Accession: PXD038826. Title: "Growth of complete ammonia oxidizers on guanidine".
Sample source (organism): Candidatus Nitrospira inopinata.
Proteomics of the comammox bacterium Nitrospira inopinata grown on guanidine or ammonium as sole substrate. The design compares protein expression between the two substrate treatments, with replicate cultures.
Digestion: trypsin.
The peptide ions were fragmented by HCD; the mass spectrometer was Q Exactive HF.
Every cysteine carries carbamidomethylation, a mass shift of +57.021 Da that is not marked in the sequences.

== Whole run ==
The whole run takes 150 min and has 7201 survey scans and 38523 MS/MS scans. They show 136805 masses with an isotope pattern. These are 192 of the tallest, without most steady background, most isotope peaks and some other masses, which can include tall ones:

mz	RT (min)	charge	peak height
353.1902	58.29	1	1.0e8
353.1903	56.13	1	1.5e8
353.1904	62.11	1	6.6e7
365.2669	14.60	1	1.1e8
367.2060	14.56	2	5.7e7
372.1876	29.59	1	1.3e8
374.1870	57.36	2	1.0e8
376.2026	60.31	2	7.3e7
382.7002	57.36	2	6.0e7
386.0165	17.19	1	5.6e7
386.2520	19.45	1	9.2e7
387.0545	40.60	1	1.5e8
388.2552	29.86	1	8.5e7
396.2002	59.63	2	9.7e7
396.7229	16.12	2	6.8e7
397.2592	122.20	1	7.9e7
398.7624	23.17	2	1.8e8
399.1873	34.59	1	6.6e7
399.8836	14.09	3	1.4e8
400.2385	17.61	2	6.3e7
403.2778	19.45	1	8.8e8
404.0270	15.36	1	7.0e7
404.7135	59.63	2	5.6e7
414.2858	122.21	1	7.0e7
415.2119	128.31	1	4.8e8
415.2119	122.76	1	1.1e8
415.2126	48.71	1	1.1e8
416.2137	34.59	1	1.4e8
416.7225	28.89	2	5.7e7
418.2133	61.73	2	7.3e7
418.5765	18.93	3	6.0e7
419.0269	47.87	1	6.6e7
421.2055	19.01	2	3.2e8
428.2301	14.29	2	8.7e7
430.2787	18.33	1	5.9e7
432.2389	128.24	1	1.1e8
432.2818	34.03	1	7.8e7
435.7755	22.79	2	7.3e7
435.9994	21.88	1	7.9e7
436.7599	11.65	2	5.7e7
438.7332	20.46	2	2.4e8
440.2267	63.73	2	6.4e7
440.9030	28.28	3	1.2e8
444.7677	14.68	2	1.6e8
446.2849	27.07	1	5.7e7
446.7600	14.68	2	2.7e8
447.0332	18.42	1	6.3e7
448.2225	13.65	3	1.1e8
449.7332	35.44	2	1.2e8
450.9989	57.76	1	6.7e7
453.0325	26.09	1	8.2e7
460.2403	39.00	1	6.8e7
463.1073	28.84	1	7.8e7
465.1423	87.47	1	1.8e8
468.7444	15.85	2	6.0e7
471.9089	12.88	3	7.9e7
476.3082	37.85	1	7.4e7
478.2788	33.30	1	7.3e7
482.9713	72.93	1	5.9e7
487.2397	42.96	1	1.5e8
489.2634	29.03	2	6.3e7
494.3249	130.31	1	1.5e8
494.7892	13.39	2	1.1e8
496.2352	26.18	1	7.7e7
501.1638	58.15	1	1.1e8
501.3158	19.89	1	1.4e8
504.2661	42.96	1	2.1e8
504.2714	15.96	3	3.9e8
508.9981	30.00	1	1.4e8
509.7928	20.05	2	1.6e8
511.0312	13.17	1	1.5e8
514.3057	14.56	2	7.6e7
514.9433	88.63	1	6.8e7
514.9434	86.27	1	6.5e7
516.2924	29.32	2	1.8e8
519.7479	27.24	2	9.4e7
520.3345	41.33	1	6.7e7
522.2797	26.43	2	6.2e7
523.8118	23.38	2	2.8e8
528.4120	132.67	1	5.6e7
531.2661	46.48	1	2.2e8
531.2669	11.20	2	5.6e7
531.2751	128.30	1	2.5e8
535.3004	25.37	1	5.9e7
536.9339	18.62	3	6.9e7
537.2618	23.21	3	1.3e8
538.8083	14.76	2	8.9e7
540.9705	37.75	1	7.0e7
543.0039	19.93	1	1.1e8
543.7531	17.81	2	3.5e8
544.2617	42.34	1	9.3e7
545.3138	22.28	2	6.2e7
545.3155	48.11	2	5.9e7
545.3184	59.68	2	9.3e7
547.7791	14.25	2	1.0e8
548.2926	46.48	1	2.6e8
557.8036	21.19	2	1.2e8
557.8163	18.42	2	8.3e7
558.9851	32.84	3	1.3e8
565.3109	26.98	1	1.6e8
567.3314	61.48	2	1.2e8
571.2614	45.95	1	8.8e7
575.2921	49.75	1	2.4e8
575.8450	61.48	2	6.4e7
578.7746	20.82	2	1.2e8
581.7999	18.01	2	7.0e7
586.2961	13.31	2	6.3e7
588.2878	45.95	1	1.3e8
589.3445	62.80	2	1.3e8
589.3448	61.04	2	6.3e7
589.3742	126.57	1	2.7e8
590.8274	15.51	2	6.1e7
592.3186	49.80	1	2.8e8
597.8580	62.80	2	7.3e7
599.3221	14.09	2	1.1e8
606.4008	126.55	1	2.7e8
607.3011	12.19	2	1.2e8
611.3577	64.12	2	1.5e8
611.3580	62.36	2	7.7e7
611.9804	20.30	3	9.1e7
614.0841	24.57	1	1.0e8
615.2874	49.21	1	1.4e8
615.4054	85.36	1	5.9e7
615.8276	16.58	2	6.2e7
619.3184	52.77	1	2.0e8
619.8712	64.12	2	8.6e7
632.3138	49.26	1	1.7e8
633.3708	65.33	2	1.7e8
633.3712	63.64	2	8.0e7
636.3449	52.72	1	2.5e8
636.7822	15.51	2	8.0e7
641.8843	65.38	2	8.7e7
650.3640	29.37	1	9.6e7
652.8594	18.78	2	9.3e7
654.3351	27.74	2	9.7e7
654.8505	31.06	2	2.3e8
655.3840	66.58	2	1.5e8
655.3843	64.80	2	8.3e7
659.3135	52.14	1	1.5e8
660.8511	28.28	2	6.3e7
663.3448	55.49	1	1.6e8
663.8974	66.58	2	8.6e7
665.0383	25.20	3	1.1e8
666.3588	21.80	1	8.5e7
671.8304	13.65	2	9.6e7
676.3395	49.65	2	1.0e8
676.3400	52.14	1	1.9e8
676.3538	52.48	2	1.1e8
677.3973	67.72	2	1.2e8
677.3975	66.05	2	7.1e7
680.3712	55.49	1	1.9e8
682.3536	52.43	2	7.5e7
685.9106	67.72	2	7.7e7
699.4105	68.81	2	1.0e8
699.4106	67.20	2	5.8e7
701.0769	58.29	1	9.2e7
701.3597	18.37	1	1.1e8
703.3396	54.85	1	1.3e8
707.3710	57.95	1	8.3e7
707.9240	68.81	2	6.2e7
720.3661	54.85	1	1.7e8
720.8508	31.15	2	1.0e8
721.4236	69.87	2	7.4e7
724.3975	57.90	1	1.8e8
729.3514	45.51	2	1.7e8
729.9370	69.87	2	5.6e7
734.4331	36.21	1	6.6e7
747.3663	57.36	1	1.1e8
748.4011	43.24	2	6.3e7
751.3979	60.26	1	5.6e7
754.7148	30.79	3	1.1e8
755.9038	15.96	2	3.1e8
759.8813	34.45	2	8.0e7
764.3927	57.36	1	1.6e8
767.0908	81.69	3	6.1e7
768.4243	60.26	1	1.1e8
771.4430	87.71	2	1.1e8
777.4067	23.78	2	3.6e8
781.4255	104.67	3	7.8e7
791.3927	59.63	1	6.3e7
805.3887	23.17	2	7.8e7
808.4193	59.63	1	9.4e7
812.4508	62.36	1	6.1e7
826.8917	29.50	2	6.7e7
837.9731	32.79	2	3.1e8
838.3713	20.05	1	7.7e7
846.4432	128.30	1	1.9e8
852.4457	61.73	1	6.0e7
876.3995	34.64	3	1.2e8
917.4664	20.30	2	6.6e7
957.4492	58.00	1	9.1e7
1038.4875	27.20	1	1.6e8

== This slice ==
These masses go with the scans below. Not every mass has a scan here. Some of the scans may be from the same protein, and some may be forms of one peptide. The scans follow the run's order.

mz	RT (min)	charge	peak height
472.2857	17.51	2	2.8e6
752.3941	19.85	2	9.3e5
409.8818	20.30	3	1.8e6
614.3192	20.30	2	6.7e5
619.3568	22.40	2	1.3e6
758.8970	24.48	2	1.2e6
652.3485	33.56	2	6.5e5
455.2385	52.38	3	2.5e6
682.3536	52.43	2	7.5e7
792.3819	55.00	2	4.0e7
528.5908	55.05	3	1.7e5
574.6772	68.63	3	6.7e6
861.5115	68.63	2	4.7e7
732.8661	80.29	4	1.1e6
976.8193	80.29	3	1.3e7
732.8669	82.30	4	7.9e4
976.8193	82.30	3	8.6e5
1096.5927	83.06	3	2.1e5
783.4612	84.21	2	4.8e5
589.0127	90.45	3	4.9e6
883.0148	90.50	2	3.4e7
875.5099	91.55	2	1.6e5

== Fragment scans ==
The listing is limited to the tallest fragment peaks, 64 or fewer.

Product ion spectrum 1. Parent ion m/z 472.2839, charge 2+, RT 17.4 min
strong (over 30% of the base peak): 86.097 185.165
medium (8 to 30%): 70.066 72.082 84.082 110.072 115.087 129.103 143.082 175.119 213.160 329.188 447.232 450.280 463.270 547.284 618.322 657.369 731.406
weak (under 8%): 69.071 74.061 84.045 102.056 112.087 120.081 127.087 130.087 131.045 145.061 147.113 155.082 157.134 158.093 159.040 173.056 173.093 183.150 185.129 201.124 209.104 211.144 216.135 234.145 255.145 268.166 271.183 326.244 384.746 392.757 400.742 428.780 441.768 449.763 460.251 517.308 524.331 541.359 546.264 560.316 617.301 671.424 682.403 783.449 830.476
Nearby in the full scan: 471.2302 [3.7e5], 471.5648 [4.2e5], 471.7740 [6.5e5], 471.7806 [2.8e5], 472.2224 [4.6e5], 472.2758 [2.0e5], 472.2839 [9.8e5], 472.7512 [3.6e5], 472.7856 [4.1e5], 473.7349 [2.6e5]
What each peak is: y1 at 175.119 | y4 at 460.251 | y5 at 547.284 | y6 at 618.322 | y7 at 731.406 | y8 at 830.476 | b2 at 213.160 | b3 at 326.244 | y1-NH3 at 158.093 | y2-NH3 at 255.145 | a2 at 185.165 | internal LA-CO at 157.134 | internal LA at 185.129 | P immonium at 70.066 | V immonium at 72.082 | T immonium at 74.061 | L/I immonium at 86.097 | R-NH3 immonium at 112.087
Rank 1: IVLASTSPR (prob. 99%)
Protein: dTTP/UTP pyrophosphatase (NITINOP_0479, A0A0S4KNW5, Candidatus Nitrospira)

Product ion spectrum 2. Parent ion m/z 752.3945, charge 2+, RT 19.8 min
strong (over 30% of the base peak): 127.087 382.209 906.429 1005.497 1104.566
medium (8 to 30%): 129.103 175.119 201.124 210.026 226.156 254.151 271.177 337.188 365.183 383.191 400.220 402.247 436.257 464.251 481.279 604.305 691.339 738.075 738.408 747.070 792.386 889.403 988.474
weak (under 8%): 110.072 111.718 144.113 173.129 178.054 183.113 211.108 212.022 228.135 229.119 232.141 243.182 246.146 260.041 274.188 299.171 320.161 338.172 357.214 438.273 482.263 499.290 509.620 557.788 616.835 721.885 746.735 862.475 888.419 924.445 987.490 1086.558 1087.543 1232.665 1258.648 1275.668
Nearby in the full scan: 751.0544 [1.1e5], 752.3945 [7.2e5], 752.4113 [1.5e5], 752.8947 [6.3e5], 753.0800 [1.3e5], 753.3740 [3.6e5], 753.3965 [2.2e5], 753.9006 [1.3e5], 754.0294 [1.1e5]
What each peak is: y1 at 175.119 | y2 at 274.188 | y3 at 402.247 | y5 at 604.305 | y6 at 691.339 | y7 at 792.386 | y8 at 906.429 | y9 at 1005.497 | y10 at 1104.566 | y11 at 1275.668 | b2 at 229.119 | b3 at 400.220 | b4 at 499.290 | y8-H2O at 888.419 | y8-NH3 at 889.403 | y9-H2O at 987.490 | y9-NH3 at 988.474 | y10-H2O at 1086.558 | y10-NH3 at 1087.543 | y11-NH3 at 1258.648 | b2-H2O at 211.108 | b3-H2O at 382.209 | b3-NH3 at 383.191 | b4-H2O at 481.279 | b4-NH3 at 482.263 | a2 at 201.124 | internal QV at 228.135 | internal VK[Carbamyl]-CO at 243.182 | internal VK[Carbamyl] at 271.177
Rank 1: EVK[Carbamyl]VVNTSSDQVR (prob. 90%)
Protein: Putative Acriflavine resistance protein A (NITINOP_3055, A0A0S4KZX0, Candidatus Nitrospira)

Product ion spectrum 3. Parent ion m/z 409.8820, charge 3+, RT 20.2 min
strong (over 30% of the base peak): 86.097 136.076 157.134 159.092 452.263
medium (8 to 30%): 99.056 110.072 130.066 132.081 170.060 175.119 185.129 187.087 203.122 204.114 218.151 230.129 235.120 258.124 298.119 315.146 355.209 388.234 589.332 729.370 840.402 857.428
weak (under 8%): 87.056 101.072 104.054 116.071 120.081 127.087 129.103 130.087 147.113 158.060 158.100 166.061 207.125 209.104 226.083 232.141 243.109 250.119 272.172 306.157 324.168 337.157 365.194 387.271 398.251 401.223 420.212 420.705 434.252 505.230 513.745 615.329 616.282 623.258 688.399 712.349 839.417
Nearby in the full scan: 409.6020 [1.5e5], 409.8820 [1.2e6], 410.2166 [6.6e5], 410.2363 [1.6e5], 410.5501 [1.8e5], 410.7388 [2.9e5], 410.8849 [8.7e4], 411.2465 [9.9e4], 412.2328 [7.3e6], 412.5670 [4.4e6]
What each peak is: y1 at 147.113 | y2 at 218.151 | y3 at 355.209 | y4 at 452.263 | y5 at 615.329 | y6 at 729.370 | y7 at 857.428 | b2 at 185.129 | y1-H2O at 129.103 | y1-NH3 at 130.087 | y4-H2O at 434.252 | y6-NH3 at 712.349 | y7-NH3 at 840.402 | y7-NH3 2+ at 420.705 | y8-NH3 2+ at 513.745 | a2 at 157.134 | internal PH-CO at 207.125 | internal HA at 209.104 | internal AW-CO at 230.129 | internal PH at 235.120 | internal QN at 243.109 | internal AW at 258.124 | internal PHA at 306.157 | internal WQ at 315.146 | L/I immonium at 86.097 | N immonium at 87.056 | Q immonium at 101.072 | H immonium at 110.072 | Y immonium at 136.076 | W immonium at 159.092
Rank 1: LAWQNYPHAK (prob. 99%)
Protein: Orotate phosphoribosyltransferase (Modular protein) (NITINOP_0213, A0A0S4KMP6, Candidatus Nitrospira)

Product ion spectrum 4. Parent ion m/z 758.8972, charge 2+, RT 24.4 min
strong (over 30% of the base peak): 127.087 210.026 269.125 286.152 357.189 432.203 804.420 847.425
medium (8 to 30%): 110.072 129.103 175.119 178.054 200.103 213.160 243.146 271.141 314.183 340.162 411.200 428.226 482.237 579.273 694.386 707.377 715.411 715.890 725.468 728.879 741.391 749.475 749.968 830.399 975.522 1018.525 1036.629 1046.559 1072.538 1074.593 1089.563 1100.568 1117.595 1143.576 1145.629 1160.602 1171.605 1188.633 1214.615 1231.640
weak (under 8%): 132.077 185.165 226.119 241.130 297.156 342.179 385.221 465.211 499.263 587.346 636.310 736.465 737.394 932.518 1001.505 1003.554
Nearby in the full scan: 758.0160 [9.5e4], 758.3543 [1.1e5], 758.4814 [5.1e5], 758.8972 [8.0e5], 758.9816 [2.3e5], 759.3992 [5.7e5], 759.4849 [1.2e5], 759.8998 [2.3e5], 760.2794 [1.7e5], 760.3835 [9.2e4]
What each peak is: no ion series assigned
Rank 1: no confident match

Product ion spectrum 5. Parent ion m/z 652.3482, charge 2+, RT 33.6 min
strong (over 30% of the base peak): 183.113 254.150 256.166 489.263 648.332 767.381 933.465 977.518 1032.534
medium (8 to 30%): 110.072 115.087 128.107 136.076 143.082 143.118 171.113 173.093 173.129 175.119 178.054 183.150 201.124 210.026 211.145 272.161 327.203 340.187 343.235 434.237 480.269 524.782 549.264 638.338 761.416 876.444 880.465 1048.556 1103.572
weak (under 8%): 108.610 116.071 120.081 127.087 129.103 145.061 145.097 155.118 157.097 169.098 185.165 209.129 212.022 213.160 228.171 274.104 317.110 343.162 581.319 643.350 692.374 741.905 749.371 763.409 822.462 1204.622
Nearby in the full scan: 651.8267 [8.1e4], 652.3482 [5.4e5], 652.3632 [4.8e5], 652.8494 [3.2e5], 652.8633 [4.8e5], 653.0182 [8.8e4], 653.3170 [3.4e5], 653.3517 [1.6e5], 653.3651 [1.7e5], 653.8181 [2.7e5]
What each peak is: y1 at 175.119 | y4 at 434.237 | y5 at 549.264 | y6 at 648.332 | y7 at 761.416 | y8 at 876.444 | y9 at 933.465 | y10 at 1032.534 | y11 at 1103.572 | y12 at 1204.622 | b2 at 201.124 | b3 at 272.161 | b2-H2O at 183.113 | b3-H2O at 254.150 | a2 at 173.129 | internal VG-CO at 129.103 | internal AV-CO at 143.118 | internal TA-CO at 145.097 | internal VG at 157.097 | internal AV at 171.113 | internal TA at 173.093 | internal IV-CO at 185.165 | internal IV at 213.160 | internal DSA at 274.104 | internal AVGD at 343.162
Rank 1: VTAVGDIVDSATR (prob. 99%)
Protein: Putative Acriflavine resistance protein A (NITINOP_3055, A0A0S4KZX0, Candidatus Nitrospira)

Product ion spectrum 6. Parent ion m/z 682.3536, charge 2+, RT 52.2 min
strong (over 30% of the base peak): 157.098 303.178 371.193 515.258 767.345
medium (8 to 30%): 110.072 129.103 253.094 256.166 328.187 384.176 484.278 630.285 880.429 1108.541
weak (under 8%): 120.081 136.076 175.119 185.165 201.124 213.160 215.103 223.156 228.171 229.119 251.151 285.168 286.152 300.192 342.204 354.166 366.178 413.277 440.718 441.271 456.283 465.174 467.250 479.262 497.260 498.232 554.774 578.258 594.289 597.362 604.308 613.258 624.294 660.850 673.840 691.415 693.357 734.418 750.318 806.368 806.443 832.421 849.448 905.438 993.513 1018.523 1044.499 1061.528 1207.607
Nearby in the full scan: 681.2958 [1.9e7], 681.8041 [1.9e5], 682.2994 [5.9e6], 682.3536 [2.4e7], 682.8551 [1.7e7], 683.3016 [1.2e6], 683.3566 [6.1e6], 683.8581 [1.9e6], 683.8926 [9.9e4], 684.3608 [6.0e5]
What each peak is: y1 at 175.119 | y2 at 303.178 | y4 at 515.258 | y5 at 630.285 | y6 at 767.345 | y6 2+ at 384.176 | y7 at 880.429 | y7 2+ at 440.718 | y8 at 993.513 | y8 2+ at 497.260 | y9 at 1108.541 | y9 2+ at 554.774 | y10 at 1207.607 | y10 2+ at 604.308 | b1 at 157.098 | b2 at 256.166 | b3 at 371.193 | b4 at 484.278 | b5 at 597.362 | b6 at 734.418 | b7 at 849.448 | b9 at 1061.528 | y2-H2O at 285.168 | y2-NH3 at 286.152 | y4-NH3 at 498.232 | y5-NH3 at 613.258 | y6-NH3 at 750.318 | a1 at 129.103 | a2 at 228.171 | a4 at 456.283 | precursor-NH3 2+ at 673.840 | internal DI-CO at 201.124 | internal VD at 215.103 | internal LH-CO at 223.156 | internal DI at 229.119 | internal LH at 251.151 | internal HD at 253.094 | internal VDI at 328.187 | internal DIL at 342.204 | internal LHD at 366.178 | internal VDIL at 441.271 | internal HDPD at 465.174 | internal DILH at 479.262 | H immonium at 110.072
Rank 1: [Carbamyl]-LVDILHDPDQR (prob. 90%)
Protein: Ammonia monooxygenase, subunit B (amoB, A0A0S4KWM9, Candidatus Nitrospira)

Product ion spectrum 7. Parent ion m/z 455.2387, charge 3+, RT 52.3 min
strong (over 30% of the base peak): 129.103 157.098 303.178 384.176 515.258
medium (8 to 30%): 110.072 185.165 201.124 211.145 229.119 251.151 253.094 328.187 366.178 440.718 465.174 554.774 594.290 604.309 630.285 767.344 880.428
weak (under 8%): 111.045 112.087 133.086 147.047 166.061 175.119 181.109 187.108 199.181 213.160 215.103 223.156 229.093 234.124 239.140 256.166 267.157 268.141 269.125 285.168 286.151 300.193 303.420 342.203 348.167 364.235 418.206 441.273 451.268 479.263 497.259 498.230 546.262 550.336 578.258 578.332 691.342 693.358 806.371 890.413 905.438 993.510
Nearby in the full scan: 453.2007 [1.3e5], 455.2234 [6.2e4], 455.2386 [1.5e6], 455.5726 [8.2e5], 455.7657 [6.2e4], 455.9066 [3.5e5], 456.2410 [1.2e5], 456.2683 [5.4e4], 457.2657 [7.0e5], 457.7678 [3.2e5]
Same neutral mass as scan 6, in a different charge state and at about the same time. The peaks in common include scan 6's y6, y6 2+, y7, y7 2+, y8, y8 2+, y9 2+ and y10 2+.
What each peak is: y1 at 175.119 | y2 at 303.178 | y3 at 418.206 | y4 at 515.258 | y5 at 630.285 | y6 at 767.344 | y6 2+ at 384.176 | y7 at 880.428 | y7 2+ at 440.718 | y8 at 993.510 | y8 2+ at 497.259 | y9 2+ at 554.774 | y10 2+ at 604.309 | b1 at 157.098 | b2 at 256.166 | y2-H2O at 285.168 | y2-NH3 at 286.151 | y4-NH3 at 498.230 | y9-NH3 2+ at 546.262 | a1 at 129.103 | internal VD-CO at 187.108 | internal DI-CO at 201.124 | internal VD at 215.103 | internal LH-CO at 223.156 | internal DI at 229.119 | internal LH at 251.151 | internal HD at 253.094 | internal VDI at 328.187 | internal DIL at 342.203 | internal ILH at 364.235 | internal LHD at 366.178 | internal VDIL at 441.273 | internal HDPD at 465.174 | internal DILH at 479.263 | H immonium at 110.072 | R-NH3 immonium at 112.087
Rank 1: [Carbamyl]-LVDILHDPDQR (prob. 85%)
Protein: Ammonia monooxygenase, subunit B (amoB, A0A0S4KWM9, Candidatus Nitrospira)

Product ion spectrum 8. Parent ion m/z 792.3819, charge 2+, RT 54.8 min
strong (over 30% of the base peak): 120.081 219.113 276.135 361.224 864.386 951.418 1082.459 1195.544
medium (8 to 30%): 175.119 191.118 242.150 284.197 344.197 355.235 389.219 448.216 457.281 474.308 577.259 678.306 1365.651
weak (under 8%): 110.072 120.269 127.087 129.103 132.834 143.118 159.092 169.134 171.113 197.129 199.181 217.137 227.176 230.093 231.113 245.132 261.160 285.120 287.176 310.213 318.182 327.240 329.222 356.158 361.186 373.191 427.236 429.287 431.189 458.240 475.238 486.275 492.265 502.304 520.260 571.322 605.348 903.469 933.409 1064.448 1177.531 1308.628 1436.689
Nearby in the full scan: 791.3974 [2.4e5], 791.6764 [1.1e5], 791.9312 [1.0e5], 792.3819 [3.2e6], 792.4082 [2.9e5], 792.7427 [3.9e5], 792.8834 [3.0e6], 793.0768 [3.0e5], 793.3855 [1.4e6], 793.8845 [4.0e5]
What each peak is: y1 at 175.119 | y3 at 361.186 | y4 at 448.216 | y5 at 577.259 | y6 at 678.306 | y7 at 864.386 | y8 at 951.418 | y9 at 1082.459 | y10 at 1195.544 | y11 at 1308.628 | y12 at 1365.651 | y13 at 1436.689 | b2 at 219.113 | b3 at 276.135 | b4 at 389.219 | b5 at 502.304 | y4-NH3 at 431.189 | y8-H2O at 933.409 | y9-H2O at 1064.448 | y10-H2O at 1177.531 | a2 at 191.118 | a4 at 361.224 | a5 at 474.308 | internal GL-CO at 143.118 | internal GL at 171.113 | internal LL-CO at 199.181 | internal LM-CO at 217.137 | internal LL at 227.176 | internal AGL at 242.150 | internal LM at 245.132 | internal GLL at 284.197 | internal AGLL at 355.235 | F immonium at 120.081 | W immonium at 159.092
Rank 1: FAGLLMSWTESGER (prob. 99%)
Protein: Ammonia monooxygenase, subunit B (amoB, A0A0S4KWM9, Candidatus Nitrospira)

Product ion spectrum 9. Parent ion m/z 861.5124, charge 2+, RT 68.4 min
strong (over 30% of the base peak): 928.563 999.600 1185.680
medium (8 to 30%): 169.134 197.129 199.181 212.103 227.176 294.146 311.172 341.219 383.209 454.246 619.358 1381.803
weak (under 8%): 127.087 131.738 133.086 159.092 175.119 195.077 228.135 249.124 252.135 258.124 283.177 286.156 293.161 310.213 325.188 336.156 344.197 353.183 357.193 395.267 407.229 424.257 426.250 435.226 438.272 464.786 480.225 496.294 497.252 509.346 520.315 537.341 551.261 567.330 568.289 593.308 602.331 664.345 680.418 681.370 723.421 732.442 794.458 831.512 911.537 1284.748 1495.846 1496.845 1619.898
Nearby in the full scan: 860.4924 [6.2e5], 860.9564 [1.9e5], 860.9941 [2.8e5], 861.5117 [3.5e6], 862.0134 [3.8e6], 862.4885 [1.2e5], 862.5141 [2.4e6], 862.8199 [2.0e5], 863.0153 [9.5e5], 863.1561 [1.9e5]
What each peak is: y1 at 175.119 | y5 at 619.358 | y6 at 732.442 | y7 at 831.512 | y8 at 928.563 | y8 2+ at 464.786 | y9 at 999.600 | y10 at 1185.680 | y11 at 1284.748 | y12 at 1381.803 | y13 at 1495.846 | b2 at 227.176 | b3 at 341.219 | b4 at 438.272 | b5 at 537.341 | b6 at 723.421 | b7 at 794.458 | y5-NH3 at 602.331 | y8-NH3 at 911.537 | b5-NH3 at 520.315 | a2 at 199.181 | a5 at 509.346 | internal PV-CO at 169.134 | internal PV at 197.129 | internal NP at 212.103 | internal IN at 228.135 | internal FT at 249.124 | internal WA at 258.124 | internal VW at 286.156 | internal PVL at 310.213 | internal NPV at 311.172 | internal INP at 325.188 | internal PVF at 344.197 | internal VWA at 357.193 | internal PVW at 383.209 | internal INPV at 424.257 | internal PVWA at 454.246 | internal NPVW at 497.252 | W immonium at 159.092 | y13 iso1 at 1496.845
Rank 1: LINPVWAPVLPVFTR (prob. 99%)
Protein: Ammonia monooxygenase, subunit B (amoB, A0A0S4KWM9, Candidatus Nitrospira)

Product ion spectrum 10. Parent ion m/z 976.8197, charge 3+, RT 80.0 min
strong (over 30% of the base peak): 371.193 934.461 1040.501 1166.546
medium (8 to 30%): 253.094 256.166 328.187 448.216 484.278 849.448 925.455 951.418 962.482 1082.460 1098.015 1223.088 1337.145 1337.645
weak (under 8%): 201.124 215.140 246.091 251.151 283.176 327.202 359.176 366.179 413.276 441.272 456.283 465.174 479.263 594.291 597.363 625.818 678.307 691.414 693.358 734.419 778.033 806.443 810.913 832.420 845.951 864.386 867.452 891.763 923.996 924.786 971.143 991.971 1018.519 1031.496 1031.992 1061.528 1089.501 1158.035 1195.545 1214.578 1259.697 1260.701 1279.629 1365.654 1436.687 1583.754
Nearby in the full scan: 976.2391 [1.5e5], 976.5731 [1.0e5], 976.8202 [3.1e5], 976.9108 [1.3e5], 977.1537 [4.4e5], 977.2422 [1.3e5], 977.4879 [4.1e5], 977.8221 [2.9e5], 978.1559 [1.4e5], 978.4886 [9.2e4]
Against scan 7, the neutral mass is about 1564.74 Da heavier. Recurring here: scan 7's b2. Moved by the same mass, divided by the ion's charge: that scan's y6 2+ to 1166.546 (y20 2+ here), y7 2+ to 1223.088 (y21 2+ here), y8 2+ to 1279.629 (y22 2+ here), y9 2+ to 1337.145 (y23 2+ here).
What each peak is: y4 at 448.216 | y6 at 678.307 | y7 at 864.386 | y8 at 951.418 | y9 at 1082.460 | y10 at 1195.545 | y12 at 1365.654 | y13 at 1436.687 | y14 at 1583.754 | y16 2+ at 934.461 | y17 2+ at 991.971 | y18 2+ at 1040.501 | y19 2+ at 1098.015 | y20 2+ at 1166.546 | y21 2+ at 1223.088 | y22 2+ at 1279.629 | y23 2+ at 1337.145 | y23 3+ at 891.763 | y24 3+ at 924.786 | b2 at 256.166 | b3 at 371.193 | b4 at 484.278 | b5 at 597.363 | b6 at 734.419 | b7 at 849.448 | b9 at 1061.528 | b14 2+ at 810.913 | b15 2+ at 867.452 | b16 2+ at 923.996 | y16-H2O 2+ at 925.455 | y18-H2O 2+ at 1031.496 | y18-NH3 2+ at 1031.992 | y19-NH3 2+ at 1089.501 | y20-NH3 2+ at 1158.035 | y21-NH3 2+ at 1214.578 | a4 at 456.283 | precursor-NH3 3+ at 971.143 | internal LH at 251.151 | internal HD at 253.094 | internal VDI at 328.187 | internal LHD at 366.179 | internal VDIL at 441.272 | internal HDPD at 465.174 | internal DILH at 479.263 | y23 2+ iso1 at 1337.645
Rank 1: [Carbamyl]-LVDILHDPDQRFAGLLMSWTESGER (prob. 90%)
Protein: Ammonia monooxygenase, subunit B (amoB, A0A0S4KWM9, Candidatus Nitrospira)

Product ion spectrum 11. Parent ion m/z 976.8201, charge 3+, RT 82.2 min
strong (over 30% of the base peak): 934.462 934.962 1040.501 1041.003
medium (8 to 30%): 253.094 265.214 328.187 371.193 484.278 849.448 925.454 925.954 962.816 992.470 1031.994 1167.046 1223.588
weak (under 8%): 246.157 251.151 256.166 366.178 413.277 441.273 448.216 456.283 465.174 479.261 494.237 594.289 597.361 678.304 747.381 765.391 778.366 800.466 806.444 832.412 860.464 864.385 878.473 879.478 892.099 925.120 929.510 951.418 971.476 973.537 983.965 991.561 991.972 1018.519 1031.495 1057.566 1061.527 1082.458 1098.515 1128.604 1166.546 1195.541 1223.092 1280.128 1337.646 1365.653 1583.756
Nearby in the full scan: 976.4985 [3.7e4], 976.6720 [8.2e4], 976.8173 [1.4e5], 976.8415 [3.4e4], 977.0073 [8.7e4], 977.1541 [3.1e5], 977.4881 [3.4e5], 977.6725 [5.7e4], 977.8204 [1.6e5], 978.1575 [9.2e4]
The same precursor as scan 10, but 2 min later. Recurring here: scan 10's y10, y12, y14, y16 2+, y17 2+, y18 2+, y20 2+ and y21 2+.
What each peak is: y4 at 448.216 | y6 at 678.304 | y7 at 864.385 | y8 at 951.418 | y9 at 1082.458 | y10 at 1195.541 | y12 at 1365.653 | y14 at 1583.756 | y16 2+ at 934.462 | y17 2+ at 991.972 | y18 2+ at 1040.501 | y20 2+ at 1166.546 | y21 2+ at 1223.092 | b2 at 256.166 | b3 at 371.193 | b4 at 484.278 | b5 at 597.361 | b7 at 849.448 | b9 at 1061.527 | y16-H2O 2+ at 925.454 | y16-NH3 2+ at 925.954 | y18-H2O 2+ at 1031.495 | y18-NH3 2+ at 1031.994 | a4 at 456.283 | internal LH at 251.151 | internal HD at 253.094 | internal VDI at 328.187 | internal LHD at 366.178 | internal VDIL at 441.273 | internal HDPD at 465.174 | internal DILH at 479.261 | y16 2+ iso1 at 934.962 | y17 2+ iso1 at 992.470 | y18 2+ iso1 at 1041.003 | y20 2+ iso1 at 1167.046
Rank 1: [Carbamyl]-LVDILHDPDQRFAGLLMSWTESGER (prob. 90%)
Protein: Ammonia monooxygenase, subunit B (amoB, A0A0S4KWM9, Candidatus Nitrospira)

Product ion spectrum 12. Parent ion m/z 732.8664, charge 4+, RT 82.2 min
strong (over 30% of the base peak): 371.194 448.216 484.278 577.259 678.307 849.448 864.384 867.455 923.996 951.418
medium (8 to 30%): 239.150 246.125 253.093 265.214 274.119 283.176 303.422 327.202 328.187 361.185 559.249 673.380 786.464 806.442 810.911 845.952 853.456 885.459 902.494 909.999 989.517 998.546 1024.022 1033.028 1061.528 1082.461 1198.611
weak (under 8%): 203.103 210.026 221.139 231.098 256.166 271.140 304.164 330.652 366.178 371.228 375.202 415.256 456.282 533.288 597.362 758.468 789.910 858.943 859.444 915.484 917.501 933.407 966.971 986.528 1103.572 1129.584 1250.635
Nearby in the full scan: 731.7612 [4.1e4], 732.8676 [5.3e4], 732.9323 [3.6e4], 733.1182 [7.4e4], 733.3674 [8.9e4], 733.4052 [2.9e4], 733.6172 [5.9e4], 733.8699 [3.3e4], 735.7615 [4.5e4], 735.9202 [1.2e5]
Same neutral mass as scan 10, in a different charge state, but 2 min later. Shared peaks include that scan's b14 2+, b15 2+, b16 2+, y4, y6, y7, y8 and y9.
What each peak is: y2 at 304.164 | y3 at 361.185 | y4 at 448.216 | y5 at 577.259 | y6 at 678.307 | y7 at 864.384 | y8 at 951.418 | y9 at 1082.461 | b2 at 256.166 | b3 at 371.194 | b4 at 484.278 | b5 at 597.362 | b7 at 849.448 | b9 at 1061.528 | b14 2+ at 810.911 | b15 2+ at 867.455 | b16 2+ at 923.996 | b17 2+ at 989.517 | b18 2+ at 1033.028 | y5-H2O at 559.249 | y6-H2O 2+ at 330.652 | y8-H2O at 933.407 | b15-NH3 2+ at 858.943 | b16-NH3 2+ at 915.484 | b18-H2O 2+ at 1024.022 | a4 at 456.282 | internal TE-CO at 203.103 | internal TE at 231.098 | internal SW-CO at 246.125 | internal HD at 253.093 | internal SW at 274.119 | internal VDI at 328.187 | internal LHD at 366.178 | b15-NH3 2+ iso1 at 859.444
Rank 1: [Carbamyl]-LVDILHDPDQRFAGLLMSWTESGER (prob. 90%)
Protein: Ammonia monooxygenase, subunit B (amoB, A0A0S4KWM9, Candidatus Nitrospira)

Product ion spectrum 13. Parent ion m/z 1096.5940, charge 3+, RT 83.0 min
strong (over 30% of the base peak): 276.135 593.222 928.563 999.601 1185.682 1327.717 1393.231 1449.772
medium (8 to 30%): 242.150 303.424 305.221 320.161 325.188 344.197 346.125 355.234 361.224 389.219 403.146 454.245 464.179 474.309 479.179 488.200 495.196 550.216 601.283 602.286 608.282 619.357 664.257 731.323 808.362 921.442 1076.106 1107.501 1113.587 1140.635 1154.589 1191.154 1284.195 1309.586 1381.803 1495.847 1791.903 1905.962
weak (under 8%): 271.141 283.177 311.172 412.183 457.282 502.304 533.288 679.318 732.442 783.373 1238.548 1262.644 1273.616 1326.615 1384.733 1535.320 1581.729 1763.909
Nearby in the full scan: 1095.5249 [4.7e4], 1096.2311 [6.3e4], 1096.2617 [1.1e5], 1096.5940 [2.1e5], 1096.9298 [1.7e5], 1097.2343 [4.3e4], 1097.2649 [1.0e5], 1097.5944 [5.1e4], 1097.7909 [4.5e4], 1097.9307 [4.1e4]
What each peak is: y5 at 619.357 | y6 at 732.442 | y8 at 928.563 | y9 at 999.601 | y10 at 1185.682 | y12 at 1381.803 | y13 at 1495.847 | y19 2+ at 1076.106 | y20 2+ at 1140.635 | y21 2+ at 1191.154 | y22 2+ at 1284.195 | y23 2+ at 1327.717 | y24 2+ at 1393.231 | y25 2+ at 1449.772 | b3 at 276.135 | b4 at 389.219 | b5 at 502.304 | b14 2+ at 783.373 | b16 at 1791.903 | b17 at 1905.962 | a4 at 361.224 | a5 at 474.309 | a16 at 1763.909 | internal AGL at 242.150 | internal NPV at 311.172 | internal INP at 325.188 | internal PVF at 344.197 | internal AGLL at 355.234 | internal ESGE at 403.146 | internal PVWA at 454.245 | internal LPVF at 457.282
Rank 1: FAGLLMSWTESGERLINPVWAPVLPVFTR picked at isotope +1 (prob. 99%)
Protein: Ammonia monooxygenase, subunit B (amoB, A0A0S4KWM9, Candidatus Nitrospira)

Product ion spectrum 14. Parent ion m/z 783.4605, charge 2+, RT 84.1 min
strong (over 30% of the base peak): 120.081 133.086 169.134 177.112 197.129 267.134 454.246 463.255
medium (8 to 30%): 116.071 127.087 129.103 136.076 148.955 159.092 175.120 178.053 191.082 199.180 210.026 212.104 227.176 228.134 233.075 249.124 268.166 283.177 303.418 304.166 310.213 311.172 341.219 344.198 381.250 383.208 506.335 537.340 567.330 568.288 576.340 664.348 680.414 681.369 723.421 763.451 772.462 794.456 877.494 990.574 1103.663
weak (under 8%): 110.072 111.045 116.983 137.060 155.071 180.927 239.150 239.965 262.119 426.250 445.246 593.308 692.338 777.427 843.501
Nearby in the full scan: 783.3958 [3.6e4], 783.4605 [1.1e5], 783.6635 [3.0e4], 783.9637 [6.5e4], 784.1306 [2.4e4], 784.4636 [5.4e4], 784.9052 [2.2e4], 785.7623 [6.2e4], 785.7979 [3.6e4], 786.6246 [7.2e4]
Compared with scan 9, the neutral mass is about 156.10 Da lighter. Shared peaks include that scan's b2, b3, b5, b6 and b7. Moved by the same mass: that scan's y5 to 463.255 (y4 here), y6 to 576.340 (y5 here), y8 to 772.462 (y7 here), y9 to 843.501 (y8 here).
What each peak is: y2 at 267.134 | y4 at 463.255 | y5 at 576.340 | y7 at 772.462 | y8 at 843.501 | b2 at 227.176 | b3 at 341.219 | b5 at 537.340 | b6 at 723.421 | b7 at 794.456 | b9 at 990.574 | b10 at 1103.663 | y2-H2O at 249.124 | y4-H2O at 445.246 | b7-NH3 at 777.427 | a2 at 199.180 | internal APV at 268.166 | internal PVL at 310.213 | internal NPV at 311.172 | internal PVF at 344.198 | internal APVL at 381.250 | internal PVW at 383.208 | internal PVWA at 454.246 | internal PVLPV at 506.335 | F immonium at 120.081 | W immonium at 159.092
Rank 1: LINPVWAPVLPVFT (prob. 99%)
Protein: Ammonia monooxygenase, subunit B (amoB, A0A0S4KWM9, Candidatus Nitrospira)

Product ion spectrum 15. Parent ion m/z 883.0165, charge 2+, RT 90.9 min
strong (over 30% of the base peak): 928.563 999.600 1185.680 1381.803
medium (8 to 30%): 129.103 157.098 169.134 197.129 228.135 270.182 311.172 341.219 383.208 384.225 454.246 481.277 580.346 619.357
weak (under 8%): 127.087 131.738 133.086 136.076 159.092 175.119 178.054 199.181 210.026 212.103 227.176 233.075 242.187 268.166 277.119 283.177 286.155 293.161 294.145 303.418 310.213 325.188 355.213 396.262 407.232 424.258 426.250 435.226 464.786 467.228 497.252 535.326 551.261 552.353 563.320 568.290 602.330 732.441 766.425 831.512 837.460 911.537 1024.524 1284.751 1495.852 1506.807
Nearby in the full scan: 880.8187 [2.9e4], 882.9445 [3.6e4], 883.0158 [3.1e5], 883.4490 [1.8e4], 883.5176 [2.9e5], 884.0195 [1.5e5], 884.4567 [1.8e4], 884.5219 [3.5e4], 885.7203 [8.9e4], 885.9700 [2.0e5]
Compared with scan 9, the neutral mass is about 43.01 Da heavier. Recurring here: that scan's y7, y8, y8 2+, y9, y10, y11, y12 and y13. Shifted by that mass: scan 9's b2 to 270.182, b3 to 384.225, b4 to 481.277, b5 to 580.346, b6 to 766.425.
What each peak is: y1 at 175.119 | y5 at 619.357 | y6 at 732.441 | y7 at 831.512 | y8 at 928.563 | y8 2+ at 464.786 | y9 at 999.600 | y10 at 1185.680 | y11 at 1284.751 | y12 at 1381.803 | y13 at 1495.852 | b1 at 157.098 | b2 at 270.182 | b3 at 384.225 | b4 at 481.277 | b5 at 580.346 | b6 at 766.425 | b7 at 837.460 | y5-NH3 at 602.330 | y8-NH3 at 911.537 | b5-NH3 at 563.320 | a1 at 129.103 | a2 at 242.187 | a5 at 552.353 | internal PV-CO at 169.134 | internal PV at 197.129 | internal NP at 212.103 | internal IN at 228.135 | internal APV at 268.166 | internal VW at 286.155 | internal PVL at 310.213 | internal NPV at 311.172 | internal INP at 325.188 | internal PVW at 383.208 | internal INPV at 424.258 | internal PVWA at 454.246 | internal NPVW at 497.252 | W immonium at 159.092
Rank 1: [Carbamyl]-LINPVWAPVLPVFTR (prob. 90%)
Protein: Ammonia monooxygenase, subunit B (amoB, A0A0S4KWM9, Candidatus Nitrospira)

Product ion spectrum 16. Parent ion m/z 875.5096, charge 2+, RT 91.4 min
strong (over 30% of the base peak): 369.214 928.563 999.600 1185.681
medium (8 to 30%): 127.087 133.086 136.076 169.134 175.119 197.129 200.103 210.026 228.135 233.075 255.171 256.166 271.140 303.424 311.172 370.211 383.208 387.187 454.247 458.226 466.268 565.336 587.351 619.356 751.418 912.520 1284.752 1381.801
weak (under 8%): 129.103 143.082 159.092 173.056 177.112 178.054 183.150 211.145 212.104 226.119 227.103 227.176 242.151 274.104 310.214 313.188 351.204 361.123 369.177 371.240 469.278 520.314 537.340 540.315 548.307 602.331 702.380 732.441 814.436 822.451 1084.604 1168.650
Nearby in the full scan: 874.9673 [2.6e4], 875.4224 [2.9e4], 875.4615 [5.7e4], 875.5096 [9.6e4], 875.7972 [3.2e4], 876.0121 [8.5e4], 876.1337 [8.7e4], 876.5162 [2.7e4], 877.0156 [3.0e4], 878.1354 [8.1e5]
Against scan 9, the neutral mass is about 27.99 Da heavier. Shared peaks include scan 9's y1, y5, y6, y8, y9, y10, y11 and y12. Moved by the same mass: that scan's b2 to 255.171, b3 to 369.214, b4 to 466.268, b5 to 565.336, b6 to 751.418.
What each peak is: y1 at 175.119 | y5 at 619.356 | y6 at 732.441 | y8 at 928.563 | y9 at 999.600 | y10 at 1185.681 | y11 at 1284.752 | y12 at 1381.801 | b2 at 255.171 | b3 at 369.214 | b4 at 466.268 | b5 at 565.336 | b6 at 751.418 | b7 at 822.451 | y5-NH3 at 602.331 | y10-NH3 at 1168.650 | b3-H2O at 351.204 | b5-NH3 at 548.307 | a2 at 227.176 | a5 at 537.340 | internal PV-CO at 169.134 | internal LP-CO at 183.150 | internal PV at 197.129 | internal LP at 211.145 | internal NP at 212.104 | internal IN at 228.135 | internal PVL at 310.214 | internal NPV at 311.172 | internal PVW at 383.208 | internal PVWA at 454.247 | W immonium at 159.092
Rank 1: [Formyl]-LINPVWAPVLPVFTR (prob. 85%)
Protein: Ammonia monooxygenase, subunit B (amoB, A0A0S4KWM9, Candidatus Nitrospira)

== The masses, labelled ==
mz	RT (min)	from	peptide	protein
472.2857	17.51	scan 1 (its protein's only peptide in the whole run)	IVLASTSPR	dTTP/UTP pyrophosphatase (A0A0S4KNW5) (rests on one peptide)
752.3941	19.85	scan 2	EVK[Carbamyl]VVNTSSDQVR	Putative Acriflavine resistance protein A (A0A0S4KZX0)
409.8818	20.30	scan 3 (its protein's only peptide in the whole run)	LAWQNYPHAK	Orotate phosphoribosyltransferase (Modular protein) (A0A0S4KMP6) (rests on one peptide)
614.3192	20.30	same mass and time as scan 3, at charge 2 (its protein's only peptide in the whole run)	LAWQNYPHAK	Orotate phosphoribosyltransferase (Modular protein) (A0A0S4KMP6) (rests on one peptide)
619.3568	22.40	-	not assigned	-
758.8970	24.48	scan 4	not assigned	-
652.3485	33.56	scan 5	VTAVGDIVDSATR	Putative Acriflavine resistance protein A (A0A0S4KZX0)
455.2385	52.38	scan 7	[Carbamyl]-LVDILHDPDQR	amoB
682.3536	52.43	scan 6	[Carbamyl]-LVDILHDPDQR	amoB
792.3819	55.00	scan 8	FAGLLMSWTESGER	amoB
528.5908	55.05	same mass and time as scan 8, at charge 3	FAGLLMSWTESGER	amoB
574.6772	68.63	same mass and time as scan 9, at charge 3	LINPVWAPVLPVFTR	amoB
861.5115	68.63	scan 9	LINPVWAPVLPVFTR	amoB
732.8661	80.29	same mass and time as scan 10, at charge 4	[Carbamyl]-LVDILHDPDQRFAGLLMSWTESGER	amoB
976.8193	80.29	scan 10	[Carbamyl]-LVDILHDPDQRFAGLLMSWTESGER	amoB
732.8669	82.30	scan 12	[Carbamyl]-LVDILHDPDQRFAGLLMSWTESGER	amoB
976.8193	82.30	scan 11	[Carbamyl]-LVDILHDPDQRFAGLLMSWTESGER	amoB
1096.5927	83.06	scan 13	FAGLLMSWTESGERLINPVWAPVLPVFTR picked at isotope +1	amoB
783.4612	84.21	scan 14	LINPVWAPVLPVFT	amoB
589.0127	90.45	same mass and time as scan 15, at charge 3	[Carbamyl]-LINPVWAPVLPVFTR	amoB
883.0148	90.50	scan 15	[Carbamyl]-LINPVWAPVLPVFTR	amoB
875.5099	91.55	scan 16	[Formyl]-LINPVWAPVLPVFTR	amoB

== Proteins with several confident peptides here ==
- Scans 2 and 5: 2 peptides of Putative Acriflavine resistance protein A (NITINOP_3055, A0A0S4KZX0, Candidatus Nitrospira). These scans cover residues 274-286 and 349-361 of its 382 residues.
- Scans 6, 7, 8, 9, 10, 11, 12, 13, 14, 15 and 16: 6 peptides of Ammonia monooxygenase, subunit B (amoB, A0A0S4KWM9, Candidatus Nitrospira). These scans cover residues 377-416 of its 419 residues.